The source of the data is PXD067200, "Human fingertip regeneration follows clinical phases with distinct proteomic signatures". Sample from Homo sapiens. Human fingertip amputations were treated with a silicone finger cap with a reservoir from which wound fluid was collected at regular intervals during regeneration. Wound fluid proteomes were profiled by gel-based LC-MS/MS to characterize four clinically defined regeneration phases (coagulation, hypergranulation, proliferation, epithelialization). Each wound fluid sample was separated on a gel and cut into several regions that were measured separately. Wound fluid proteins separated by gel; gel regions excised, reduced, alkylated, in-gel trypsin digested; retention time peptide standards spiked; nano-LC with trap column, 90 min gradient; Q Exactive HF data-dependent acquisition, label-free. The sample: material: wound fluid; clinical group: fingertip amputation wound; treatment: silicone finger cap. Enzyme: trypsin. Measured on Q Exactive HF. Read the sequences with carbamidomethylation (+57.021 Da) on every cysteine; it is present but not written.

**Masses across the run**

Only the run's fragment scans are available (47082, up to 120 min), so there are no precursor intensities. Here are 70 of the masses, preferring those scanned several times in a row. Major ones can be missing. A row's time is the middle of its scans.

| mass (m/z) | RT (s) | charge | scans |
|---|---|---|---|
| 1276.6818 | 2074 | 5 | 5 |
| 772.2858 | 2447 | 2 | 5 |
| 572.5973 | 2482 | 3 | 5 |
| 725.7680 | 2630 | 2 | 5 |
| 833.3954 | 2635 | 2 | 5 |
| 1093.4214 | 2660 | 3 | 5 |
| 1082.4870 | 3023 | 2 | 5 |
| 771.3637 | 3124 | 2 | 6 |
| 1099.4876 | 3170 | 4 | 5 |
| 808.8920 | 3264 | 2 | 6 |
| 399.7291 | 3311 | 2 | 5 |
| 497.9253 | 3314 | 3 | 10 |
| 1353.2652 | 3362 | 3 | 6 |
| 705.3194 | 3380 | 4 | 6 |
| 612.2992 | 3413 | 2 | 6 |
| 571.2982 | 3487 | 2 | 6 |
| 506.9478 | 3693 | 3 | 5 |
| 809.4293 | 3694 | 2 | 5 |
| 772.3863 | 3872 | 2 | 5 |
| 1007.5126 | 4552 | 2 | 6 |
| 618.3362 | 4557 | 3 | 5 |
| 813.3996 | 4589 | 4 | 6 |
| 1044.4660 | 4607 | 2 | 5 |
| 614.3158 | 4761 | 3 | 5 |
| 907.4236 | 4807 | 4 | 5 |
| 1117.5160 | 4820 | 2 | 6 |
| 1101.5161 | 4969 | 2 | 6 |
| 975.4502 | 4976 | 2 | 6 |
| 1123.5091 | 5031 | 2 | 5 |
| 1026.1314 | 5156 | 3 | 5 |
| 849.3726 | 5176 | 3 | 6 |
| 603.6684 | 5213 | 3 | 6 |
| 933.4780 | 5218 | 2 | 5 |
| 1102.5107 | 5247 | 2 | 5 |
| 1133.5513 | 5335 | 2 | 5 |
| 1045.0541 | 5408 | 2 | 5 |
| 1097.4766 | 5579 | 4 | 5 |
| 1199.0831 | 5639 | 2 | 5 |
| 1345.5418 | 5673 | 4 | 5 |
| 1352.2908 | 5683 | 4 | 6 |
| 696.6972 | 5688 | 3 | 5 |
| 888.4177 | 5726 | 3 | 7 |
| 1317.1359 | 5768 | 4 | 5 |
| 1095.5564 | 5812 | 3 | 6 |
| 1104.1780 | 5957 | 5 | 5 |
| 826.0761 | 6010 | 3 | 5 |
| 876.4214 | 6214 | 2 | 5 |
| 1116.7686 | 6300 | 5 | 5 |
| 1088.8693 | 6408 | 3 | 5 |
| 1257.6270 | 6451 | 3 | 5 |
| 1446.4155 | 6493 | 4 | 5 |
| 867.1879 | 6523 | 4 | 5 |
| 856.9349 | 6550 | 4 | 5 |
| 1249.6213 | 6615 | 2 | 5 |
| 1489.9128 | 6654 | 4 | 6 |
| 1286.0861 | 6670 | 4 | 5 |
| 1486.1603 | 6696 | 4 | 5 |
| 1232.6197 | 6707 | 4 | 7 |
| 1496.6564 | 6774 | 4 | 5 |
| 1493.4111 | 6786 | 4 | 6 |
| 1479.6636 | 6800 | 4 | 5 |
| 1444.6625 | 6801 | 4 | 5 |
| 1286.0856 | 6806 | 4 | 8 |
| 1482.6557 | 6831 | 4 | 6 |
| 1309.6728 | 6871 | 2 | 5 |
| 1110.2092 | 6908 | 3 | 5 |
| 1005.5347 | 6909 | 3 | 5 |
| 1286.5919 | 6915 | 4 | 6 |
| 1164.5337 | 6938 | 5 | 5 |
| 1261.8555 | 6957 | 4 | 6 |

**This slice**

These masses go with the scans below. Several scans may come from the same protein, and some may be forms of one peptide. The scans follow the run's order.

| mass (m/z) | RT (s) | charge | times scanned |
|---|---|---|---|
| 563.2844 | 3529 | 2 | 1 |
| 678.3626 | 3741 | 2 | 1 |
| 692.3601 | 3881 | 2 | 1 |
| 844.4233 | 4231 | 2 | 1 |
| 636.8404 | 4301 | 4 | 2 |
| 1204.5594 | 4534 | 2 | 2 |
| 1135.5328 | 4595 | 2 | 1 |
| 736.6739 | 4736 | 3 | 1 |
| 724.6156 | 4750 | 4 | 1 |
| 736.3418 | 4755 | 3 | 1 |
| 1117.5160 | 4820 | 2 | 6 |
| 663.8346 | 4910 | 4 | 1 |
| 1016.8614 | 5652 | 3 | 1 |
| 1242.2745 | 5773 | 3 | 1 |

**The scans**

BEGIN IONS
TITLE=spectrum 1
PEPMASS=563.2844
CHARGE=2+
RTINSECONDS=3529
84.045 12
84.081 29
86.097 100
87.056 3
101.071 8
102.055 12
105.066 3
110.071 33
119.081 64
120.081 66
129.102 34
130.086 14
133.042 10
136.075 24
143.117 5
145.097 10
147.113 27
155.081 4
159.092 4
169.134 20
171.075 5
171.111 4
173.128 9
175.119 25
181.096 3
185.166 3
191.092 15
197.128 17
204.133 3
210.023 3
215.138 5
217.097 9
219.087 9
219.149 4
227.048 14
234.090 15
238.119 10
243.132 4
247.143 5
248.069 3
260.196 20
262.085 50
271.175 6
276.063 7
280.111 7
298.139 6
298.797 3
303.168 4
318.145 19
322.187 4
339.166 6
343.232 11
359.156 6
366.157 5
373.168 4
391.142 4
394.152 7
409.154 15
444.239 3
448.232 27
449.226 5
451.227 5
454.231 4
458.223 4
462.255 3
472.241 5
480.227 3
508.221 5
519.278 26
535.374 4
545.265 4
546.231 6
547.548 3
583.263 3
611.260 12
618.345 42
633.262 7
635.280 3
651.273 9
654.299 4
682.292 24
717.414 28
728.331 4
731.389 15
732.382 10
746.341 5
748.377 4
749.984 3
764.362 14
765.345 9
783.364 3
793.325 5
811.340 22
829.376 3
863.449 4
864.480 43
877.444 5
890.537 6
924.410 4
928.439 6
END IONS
Fragment assignments: imm(K-NH3) (84.081), imm(L/I) (86.097), imm(F) (120.081), y1-H2O (129.102), y1-NH3 (130.086), imm(C(cam)) (133.042), y1 (147.113), a2 (234.090), y2 (260.196), b2 (262.085), internal VGSD (359.156), b3-H2O (391.142), b3 (409.154), y4 (462.255), a4 (480.227), b4 (508.221), y5 (519.278), y6 (618.345), y7 (717.414), y8 (864.480)
Proposed sequence: TCFVVGSDLK [99%]
From: Immunoglobulin delta heavy chain (P0DOX3) (or a close relative)

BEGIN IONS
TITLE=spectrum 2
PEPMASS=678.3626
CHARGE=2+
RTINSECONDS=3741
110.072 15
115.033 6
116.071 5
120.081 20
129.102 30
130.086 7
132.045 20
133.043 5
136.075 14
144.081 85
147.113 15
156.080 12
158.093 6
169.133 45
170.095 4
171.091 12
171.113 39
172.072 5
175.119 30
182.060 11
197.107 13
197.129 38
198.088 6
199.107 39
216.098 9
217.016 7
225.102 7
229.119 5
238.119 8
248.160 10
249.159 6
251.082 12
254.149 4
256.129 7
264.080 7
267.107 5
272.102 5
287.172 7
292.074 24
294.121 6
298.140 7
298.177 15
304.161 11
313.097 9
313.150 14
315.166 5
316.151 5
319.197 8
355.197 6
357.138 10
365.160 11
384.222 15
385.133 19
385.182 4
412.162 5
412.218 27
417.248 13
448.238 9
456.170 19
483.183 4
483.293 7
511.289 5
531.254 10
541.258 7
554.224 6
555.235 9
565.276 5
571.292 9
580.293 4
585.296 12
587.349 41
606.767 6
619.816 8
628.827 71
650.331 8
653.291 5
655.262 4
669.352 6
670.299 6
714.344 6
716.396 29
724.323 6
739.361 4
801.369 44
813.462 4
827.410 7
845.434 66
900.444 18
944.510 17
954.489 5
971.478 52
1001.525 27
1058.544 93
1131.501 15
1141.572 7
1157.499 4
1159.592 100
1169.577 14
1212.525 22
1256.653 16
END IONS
Fragment assignments: y1-NH3 (158.093), a2 (169.133), internal GL (171.113), y1 (175.119), b2 (197.129), internal TGG-H2O (198.088), internal PT (199.107), internal TGG (216.098), internal VE (229.119), internal PTG-H2O (238.119), internal PTG (256.129), b3 (298.177), y2 (304.161), internal PTGG (313.150), internal TGGV (315.166), b4 (355.197), a5 (384.222), b5 (412.218), y3 (417.248), a6 (483.293), b6 (511.289), internal PTGGVE (541.258), y11-H2O++ (571.292), y11++ (580.293), y5 (587.349), y12-H2O++ (619.816), y12++ (628.827), precursor-H2O++ (669.352), y6 (716.396), y7 (845.434), y8 (944.510), y9 (1001.525), y10 (1058.544), y11-H2O (1141.572), y11 (1159.592), y12 (1256.653)
Proposed sequence: VPTGGVEEGLLER [99%]
From: Immunoglobulin delta heavy chain (P0DOX3) (or a close relative)

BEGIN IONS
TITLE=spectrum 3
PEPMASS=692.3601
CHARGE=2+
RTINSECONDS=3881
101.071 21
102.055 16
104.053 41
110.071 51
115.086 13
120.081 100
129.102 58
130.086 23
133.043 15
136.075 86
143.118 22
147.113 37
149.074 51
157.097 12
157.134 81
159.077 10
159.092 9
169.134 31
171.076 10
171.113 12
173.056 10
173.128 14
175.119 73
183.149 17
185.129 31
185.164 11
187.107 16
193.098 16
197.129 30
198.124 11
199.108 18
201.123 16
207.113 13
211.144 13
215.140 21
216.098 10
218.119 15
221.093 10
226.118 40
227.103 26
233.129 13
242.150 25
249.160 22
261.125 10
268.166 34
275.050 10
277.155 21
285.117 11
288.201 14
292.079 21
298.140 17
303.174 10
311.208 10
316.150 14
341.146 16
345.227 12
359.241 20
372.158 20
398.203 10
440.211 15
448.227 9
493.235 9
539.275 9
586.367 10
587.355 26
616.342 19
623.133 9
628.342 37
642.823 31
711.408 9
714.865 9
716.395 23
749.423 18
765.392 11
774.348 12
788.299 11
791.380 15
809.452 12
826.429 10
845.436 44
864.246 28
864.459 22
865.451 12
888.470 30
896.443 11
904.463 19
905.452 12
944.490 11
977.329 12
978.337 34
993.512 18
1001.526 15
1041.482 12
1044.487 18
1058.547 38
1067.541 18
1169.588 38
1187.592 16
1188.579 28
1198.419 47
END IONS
Against scan 2, the neutral mass is about 27.99 Da heavier. Shared peaks include scan 2's b2, y1, y5, y6, y7, y9 and y10. Shifted by that mass, divided by the ion's charge: that scan's b5 to 440.211, b6 to 539.275, y11 to 1187.592, y12++ to 642.823.
Fragment assignments: imm(E) (102.055), a2 (169.134), y1 (175.119), b2 (197.129), b5 (440.211), b6 (539.275), y5 (587.355), y12++ (642.823), y6 (716.395), y7 (845.436), y9 (1001.526), y10 (1058.547), y11-H2O (1169.588), y11 (1187.592)
Proposed sequence: VPT[Formyl]GGVEEGLLER [90%]
From: Immunoglobulin delta heavy chain (P0DOX3) (or a close relative)

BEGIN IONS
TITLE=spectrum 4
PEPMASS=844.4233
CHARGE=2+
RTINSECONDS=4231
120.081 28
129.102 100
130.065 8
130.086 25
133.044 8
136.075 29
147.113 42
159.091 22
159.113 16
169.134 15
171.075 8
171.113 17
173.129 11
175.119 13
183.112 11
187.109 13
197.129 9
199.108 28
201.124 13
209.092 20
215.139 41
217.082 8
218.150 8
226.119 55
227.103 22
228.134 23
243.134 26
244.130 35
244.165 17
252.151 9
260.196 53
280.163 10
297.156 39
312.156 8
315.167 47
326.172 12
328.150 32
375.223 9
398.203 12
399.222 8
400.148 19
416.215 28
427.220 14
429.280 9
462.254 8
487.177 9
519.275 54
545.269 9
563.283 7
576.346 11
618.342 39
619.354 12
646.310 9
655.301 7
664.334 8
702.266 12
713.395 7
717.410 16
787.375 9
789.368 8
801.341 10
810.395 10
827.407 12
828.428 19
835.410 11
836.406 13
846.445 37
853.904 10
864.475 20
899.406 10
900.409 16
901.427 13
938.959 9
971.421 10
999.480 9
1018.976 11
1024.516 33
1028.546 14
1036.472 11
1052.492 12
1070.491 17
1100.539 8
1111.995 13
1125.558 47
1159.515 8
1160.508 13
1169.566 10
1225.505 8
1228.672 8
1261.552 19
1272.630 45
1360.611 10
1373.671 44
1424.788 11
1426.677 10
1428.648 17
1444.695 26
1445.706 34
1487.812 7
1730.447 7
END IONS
Against scan 1, the neutral mass is about 562.28 Da heavier. Shared peaks include that scan's y1, y2, y4, y5, y6, y7 and y8. Moved by the same mass: that scan's b3 to 971.421 (b8 here), b4 to 1070.491 (b9 here).
Fragment assignments: imm(F) (120.081), y1-H2O (129.102), y1-NH3 (130.086), imm(C(cam)) (133.044), y1 (147.113), b2-H2O (226.119), b2-NH3 (227.103), b2 (244.130), y2 (260.196), b3-H2O (297.156), b3 (315.167), y3 (375.223), b4-H2O (398.203), b4 (416.215), y4 (462.254), y5 (519.275), b5-H2O (545.269), b5 (563.283), y6 (618.342), b6-H2O (646.310), b6 (664.334), y7 (717.410), precursor-H2O++ (835.410), y8 (864.475), b8 (971.421), y9 (1024.516), b9-H2O (1052.492), b9 (1070.491), y10 (1125.558), b10 (1169.566), y11 (1272.630), y12 (1373.671), y13-H2O (1426.677), b13 (1428.648), y13 (1444.695), y13 13C (1445.706)
Proposed sequence: DKATFTCFVVGSDLK [99%]
From: Immunoglobulin delta heavy chain (P0DOX3) (or a close relative)

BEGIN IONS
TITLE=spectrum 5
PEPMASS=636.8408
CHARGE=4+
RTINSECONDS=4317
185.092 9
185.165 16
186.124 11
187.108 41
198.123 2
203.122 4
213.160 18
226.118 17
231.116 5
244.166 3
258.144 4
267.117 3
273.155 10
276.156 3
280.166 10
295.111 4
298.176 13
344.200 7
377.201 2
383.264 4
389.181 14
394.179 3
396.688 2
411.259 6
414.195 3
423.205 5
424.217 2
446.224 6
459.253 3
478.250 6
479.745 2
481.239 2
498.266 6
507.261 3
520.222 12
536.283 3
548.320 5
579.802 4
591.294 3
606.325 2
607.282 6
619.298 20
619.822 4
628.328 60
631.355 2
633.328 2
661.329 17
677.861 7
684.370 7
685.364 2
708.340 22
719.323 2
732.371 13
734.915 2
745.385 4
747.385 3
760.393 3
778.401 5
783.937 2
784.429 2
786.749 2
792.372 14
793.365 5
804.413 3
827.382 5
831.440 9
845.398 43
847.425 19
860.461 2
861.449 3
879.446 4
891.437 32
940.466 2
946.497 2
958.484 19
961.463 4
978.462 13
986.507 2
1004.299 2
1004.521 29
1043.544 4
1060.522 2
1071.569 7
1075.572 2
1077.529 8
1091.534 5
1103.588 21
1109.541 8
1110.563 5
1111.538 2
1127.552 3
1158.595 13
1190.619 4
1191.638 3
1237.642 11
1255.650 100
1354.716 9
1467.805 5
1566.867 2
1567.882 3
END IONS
Fragment assignments: no assignments
Proposed sequence: no peptide assigned

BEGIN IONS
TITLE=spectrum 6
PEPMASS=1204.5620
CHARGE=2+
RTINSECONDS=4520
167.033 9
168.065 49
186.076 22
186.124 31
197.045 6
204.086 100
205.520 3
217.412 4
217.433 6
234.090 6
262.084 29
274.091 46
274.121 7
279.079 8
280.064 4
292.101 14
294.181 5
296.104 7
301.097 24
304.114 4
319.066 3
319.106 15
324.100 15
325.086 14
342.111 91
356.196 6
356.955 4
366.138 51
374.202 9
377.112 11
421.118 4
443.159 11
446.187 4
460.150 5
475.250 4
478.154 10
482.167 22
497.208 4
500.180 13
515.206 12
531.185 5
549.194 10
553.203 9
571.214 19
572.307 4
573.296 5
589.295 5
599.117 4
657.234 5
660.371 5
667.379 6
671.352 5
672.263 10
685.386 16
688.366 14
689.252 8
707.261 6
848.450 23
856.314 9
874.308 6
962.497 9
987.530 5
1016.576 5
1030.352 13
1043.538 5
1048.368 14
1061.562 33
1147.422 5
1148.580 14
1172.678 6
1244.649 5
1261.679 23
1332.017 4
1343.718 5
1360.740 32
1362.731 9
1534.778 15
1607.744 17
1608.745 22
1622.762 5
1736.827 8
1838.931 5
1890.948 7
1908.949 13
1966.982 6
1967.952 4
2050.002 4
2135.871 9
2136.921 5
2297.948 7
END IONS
Fragment assignments: no assignments
Proposed sequence: no peptide assigned

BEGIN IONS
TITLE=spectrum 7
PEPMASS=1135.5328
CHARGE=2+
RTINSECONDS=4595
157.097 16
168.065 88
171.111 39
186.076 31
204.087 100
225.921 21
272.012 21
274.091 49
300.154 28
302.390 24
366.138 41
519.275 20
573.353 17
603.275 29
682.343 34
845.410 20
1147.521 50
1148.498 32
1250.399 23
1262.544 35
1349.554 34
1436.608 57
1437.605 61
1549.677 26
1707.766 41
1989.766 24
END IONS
Fragment assignments: b2 (171.111), b3 (300.154), y5 (519.275), y6 (682.343), y7 (845.410), y11 (1147.521), y12 (1262.544), y14 (1436.608), y14 13C (1437.605), y15 (1549.677), y17 (1707.766)
Proposed sequence: GLEYVSAISSN[Deamidated]GGSTYYADSVK via the M+1 peak [90%]
From: Immunoglobulin heavy variable 3-64D (IGHV3-64D, A0A0J9YX35) (or a close relative)

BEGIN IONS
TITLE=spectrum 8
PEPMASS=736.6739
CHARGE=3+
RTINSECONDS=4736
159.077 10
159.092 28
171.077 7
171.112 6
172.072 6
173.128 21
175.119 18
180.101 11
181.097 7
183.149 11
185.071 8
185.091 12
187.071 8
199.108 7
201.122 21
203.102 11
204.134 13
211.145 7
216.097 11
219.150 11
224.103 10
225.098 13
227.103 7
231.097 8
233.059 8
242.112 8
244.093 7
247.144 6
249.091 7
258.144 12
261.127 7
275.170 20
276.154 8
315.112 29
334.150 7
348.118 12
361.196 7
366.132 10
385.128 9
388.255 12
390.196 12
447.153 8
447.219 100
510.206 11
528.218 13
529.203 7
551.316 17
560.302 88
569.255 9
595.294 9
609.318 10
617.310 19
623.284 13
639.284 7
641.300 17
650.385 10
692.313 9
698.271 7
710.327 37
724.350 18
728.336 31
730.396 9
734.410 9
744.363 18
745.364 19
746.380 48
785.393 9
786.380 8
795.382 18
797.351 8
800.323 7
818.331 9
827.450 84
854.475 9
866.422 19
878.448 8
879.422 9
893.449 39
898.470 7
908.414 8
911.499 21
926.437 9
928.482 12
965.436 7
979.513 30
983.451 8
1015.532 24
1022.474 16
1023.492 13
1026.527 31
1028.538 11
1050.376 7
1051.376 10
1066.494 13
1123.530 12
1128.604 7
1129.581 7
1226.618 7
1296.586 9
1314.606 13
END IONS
Fragment assignments: imm(W) (159.092), y1 (175.119), b3-H2O (348.118), y2 (361.196), b3 (366.132), b4 (529.203), y4 (617.310), y5 (730.396), y6 (827.450), y7 (928.482), y8 (1015.532), y9 (1128.604)
Proposed sequence: DSYYM[Oxidation]TSSQLSTPLQQWR via the M+1 peak [98%]
From: Immunoglobulin delta heavy chain (P0DOX3) (or a close relative)

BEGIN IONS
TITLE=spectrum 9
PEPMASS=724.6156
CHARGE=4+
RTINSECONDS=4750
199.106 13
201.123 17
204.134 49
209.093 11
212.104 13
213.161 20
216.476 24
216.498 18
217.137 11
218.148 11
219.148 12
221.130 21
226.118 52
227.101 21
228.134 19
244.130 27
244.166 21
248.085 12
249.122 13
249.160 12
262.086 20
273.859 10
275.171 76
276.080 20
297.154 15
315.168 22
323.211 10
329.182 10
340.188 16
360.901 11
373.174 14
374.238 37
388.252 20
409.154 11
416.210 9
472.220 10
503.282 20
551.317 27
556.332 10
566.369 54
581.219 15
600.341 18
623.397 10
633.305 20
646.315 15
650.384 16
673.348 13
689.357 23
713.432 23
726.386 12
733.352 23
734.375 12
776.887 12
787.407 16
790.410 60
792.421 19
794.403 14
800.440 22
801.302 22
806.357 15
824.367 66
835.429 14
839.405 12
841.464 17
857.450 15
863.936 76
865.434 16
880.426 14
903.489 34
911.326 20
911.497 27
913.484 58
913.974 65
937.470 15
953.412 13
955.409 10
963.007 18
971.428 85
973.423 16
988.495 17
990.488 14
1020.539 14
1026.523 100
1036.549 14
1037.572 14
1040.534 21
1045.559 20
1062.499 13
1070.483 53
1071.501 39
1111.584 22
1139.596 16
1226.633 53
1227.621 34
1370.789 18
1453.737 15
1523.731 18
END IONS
Against scan 4, this peptide measures about 1207.60 Da heavier. The peaks in common include scan 4's b2, b3, b4, b8 and b9.
Fragment assignments: y2 (204.134), internal TF-CO (221.130), b2-H2O (226.118), b2-NH3 (227.101), internal VAG (228.134), b2 (244.130), internal TF (249.122), internal TC (262.086), y3 (275.171), b3-H2O (297.154), b3 (315.168), internal GSDL (373.174), y4 (374.238), internal FTC (409.154), b4 (416.210), y5 (503.282), b6-H2O (646.315), y6 (689.357), y7 (790.410), b7-H2O (806.357), b7 (824.367), b15++ (835.429), y16++ (863.936), y8 (903.489), y17++ (913.484), b8-H2O (953.412), y18++ (963.007), b8 (971.428), y19++ (1036.549), y9 (1040.534), b9 (1070.483), y10 (1111.584), y11 (1226.633), b14-H2O (1523.731)
Proposed sequence: DKATFTCFVVGSDLKDAHLTWEVAGK [99%]
From: Immunoglobulin delta heavy chain (P0DOX3) (or a close relative)

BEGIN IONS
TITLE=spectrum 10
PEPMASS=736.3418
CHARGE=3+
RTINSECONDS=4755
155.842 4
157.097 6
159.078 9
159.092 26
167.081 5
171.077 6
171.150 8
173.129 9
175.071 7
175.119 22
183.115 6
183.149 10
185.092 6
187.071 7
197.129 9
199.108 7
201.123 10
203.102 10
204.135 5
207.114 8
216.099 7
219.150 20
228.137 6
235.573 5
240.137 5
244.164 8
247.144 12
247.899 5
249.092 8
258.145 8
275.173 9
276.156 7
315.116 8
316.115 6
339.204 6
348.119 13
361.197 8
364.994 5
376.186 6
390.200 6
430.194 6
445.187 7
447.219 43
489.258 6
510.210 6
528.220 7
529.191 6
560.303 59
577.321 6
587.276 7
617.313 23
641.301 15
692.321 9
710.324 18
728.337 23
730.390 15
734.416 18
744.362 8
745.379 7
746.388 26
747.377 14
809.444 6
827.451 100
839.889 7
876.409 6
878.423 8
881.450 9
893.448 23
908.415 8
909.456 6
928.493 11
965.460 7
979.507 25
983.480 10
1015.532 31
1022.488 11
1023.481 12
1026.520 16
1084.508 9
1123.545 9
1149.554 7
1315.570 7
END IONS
Fragment assignments: imm(W) (159.092), a2 (175.071), y1 (175.119), internal PLQ (339.204), b3-H2O (348.119), y2 (361.197), y3 (489.258), b4 (529.191), y4 (617.313), y5 (730.390), y6 (827.451), y7 (928.493), y8 (1015.532)
Proposed sequence: DSYYM[Oxidation]TSSQLSTPLQQWR [99%]
From: Immunoglobulin delta heavy chain (P0DOX3) (or a close relative)
Probable second peptide in the scan: EGFGHLSPTGTTEFWLGNEK (3+), giving b2 (187.071), y2 (276.156), y3 (390.200), y4 (447.219), b5 (528.220), y5 (560.303), b6 (641.301), b7 (728.337), y7 (893.448), y8 (1022.488), b11 (1084.508), y9 (1123.545)

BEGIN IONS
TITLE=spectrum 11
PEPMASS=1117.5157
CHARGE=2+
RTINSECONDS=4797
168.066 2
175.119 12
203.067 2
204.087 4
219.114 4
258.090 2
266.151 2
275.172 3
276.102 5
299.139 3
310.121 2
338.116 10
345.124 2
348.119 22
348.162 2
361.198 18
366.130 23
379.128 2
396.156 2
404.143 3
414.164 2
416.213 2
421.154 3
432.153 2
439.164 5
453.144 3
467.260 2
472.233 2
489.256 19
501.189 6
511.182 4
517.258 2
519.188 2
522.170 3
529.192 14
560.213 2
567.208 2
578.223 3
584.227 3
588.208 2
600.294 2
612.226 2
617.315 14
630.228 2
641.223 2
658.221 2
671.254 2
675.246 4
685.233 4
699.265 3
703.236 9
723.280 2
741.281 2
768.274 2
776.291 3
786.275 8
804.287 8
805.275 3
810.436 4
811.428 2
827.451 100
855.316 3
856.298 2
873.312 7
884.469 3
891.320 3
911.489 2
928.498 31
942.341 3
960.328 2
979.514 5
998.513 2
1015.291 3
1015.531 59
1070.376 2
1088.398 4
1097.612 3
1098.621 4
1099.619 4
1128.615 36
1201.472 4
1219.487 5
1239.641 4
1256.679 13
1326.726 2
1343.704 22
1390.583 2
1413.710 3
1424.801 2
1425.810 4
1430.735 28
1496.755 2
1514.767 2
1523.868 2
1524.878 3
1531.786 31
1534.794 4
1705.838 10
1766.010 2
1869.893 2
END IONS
Fragment assignments: no assignments
Proposed sequence: no confident match

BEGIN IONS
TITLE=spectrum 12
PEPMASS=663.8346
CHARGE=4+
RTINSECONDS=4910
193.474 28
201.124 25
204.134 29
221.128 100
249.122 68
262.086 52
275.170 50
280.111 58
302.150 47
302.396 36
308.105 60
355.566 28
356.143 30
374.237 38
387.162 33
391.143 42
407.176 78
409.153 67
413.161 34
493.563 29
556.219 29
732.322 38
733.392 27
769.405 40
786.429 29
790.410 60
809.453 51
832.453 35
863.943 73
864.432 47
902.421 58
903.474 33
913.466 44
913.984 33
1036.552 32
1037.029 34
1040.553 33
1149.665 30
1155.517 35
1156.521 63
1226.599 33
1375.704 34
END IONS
Against scan 9, this peptide measures about 243.12 Da lighter. The peaks in common include that scan's y2, y3, y4, y7, y9, y16++, y17++ and y19++.
Fragment assignments: y2 (204.134), y3 (275.170), b3-H2O (302.150), y4 (374.237), internal FTC-H2O (391.143), internal CFV (407.176), internal FTC (409.153), internal FTCF (556.219), y7 (790.410), y16++ (863.943), y17++ (913.466), y19++ (1036.552), y9 (1040.553), y11 (1226.599)
Proposed sequence: ATFTCFVVGSDLKDAHLTWEVAGK [90%]
From: Immunoglobulin delta heavy chain (P0DOX3) (or a close relative)

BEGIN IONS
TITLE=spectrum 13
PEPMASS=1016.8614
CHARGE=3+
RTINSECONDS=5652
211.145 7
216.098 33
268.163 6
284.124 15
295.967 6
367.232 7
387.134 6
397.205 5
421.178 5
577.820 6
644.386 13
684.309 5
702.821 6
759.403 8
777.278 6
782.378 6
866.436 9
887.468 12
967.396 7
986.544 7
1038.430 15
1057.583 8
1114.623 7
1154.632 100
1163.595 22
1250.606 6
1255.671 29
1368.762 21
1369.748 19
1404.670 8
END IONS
Fragment assignments: no assignments
Proposed sequence: unidentified

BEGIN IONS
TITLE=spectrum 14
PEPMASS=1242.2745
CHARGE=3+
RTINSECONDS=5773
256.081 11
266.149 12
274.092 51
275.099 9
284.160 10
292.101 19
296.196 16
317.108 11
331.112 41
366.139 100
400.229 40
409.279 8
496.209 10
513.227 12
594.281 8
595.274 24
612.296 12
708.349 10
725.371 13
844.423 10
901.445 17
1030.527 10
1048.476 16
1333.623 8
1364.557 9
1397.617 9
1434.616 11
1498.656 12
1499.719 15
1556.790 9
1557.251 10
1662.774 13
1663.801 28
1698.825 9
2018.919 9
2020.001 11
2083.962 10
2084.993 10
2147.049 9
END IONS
Fragment assignments: internal SPV-H2O (266.149), internal SPV (284.160), internal PVV (296.196), b3 (317.108), y3 (400.229), internal PVVL (409.279), b5-NH3 (496.209), b5 (513.227), b6-H2O (594.281), b6-NH3 (595.274), b6 (612.296), b7-NH3 (708.349), b7 (725.371), y7 (844.423), y8 (901.445), y9 (1048.476), y11-CH4SO (1333.623), y11 (1397.617), y12 (1498.656), y26++ (1499.719)
Proposed sequence: DNSPVVLACLITGYHPTSVTVTWYM[Oxidation]GTQSQPQR via the M+2 peak [90%]
From: Immunoglobulin delta heavy chain (P0DOX3) (or a close relative)

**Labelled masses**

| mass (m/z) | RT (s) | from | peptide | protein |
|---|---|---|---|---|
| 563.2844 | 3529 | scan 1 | TCFVVGSDLK | Immunoglobulin delta heavy chain (P0DOX3) (or a close relative) |
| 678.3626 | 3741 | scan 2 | VPTGGVEEGLLER | Immunoglobulin delta heavy chain (P0DOX3) (or a close relative) |
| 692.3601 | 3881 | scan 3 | VPT[Formyl]GGVEEGLLER | Immunoglobulin delta heavy chain (P0DOX3) (or a close relative) |
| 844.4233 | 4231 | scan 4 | DKATFTCFVVGSDLK | Immunoglobulin delta heavy chain (P0DOX3) (or a close relative) |
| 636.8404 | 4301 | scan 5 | unlabelled | - |
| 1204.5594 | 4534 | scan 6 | unlabelled | - |
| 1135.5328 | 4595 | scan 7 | GLEYVSAISSN[Deamidated]GGSTYYADSVK via the M+1 peak | IGHV3-64D (or a close relative) |
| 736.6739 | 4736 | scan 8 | DSYYM[Oxidation]TSSQLSTPLQQWR via the M+1 peak | Immunoglobulin delta heavy chain (P0DOX3) (or a close relative) |
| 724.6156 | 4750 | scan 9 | DKATFTCFVVGSDLKDAHLTWEVAGK | Immunoglobulin delta heavy chain (P0DOX3) (or a close relative) |
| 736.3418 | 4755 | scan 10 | DSYYM[Oxidation]TSSQLSTPLQQWR | Immunoglobulin delta heavy chain (P0DOX3) (or a close relative) |
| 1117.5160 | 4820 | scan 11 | unlabelled | - |
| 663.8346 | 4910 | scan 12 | ATFTCFVVGSDLKDAHLTWEVAGK | Immunoglobulin delta heavy chain (P0DOX3) (or a close relative) |
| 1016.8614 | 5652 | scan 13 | unlabelled | - |
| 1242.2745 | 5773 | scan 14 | DNSPVVLACLITGYHPTSVTVTWYM[Oxidation]GTQSQPQR via the M+2 peak | Immunoglobulin delta heavy chain (P0DOX3) (or a close relative) |

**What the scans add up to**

- Scans 1, 2, 3, 4, 8, 9, 10, 12 and 14: 7 peptides of Immunoglobulin delta heavy chain (P0DOX3). These scans cover residues 149-181, 190-207 and 313-351 of its 512 residues. Each could also come from a close relative.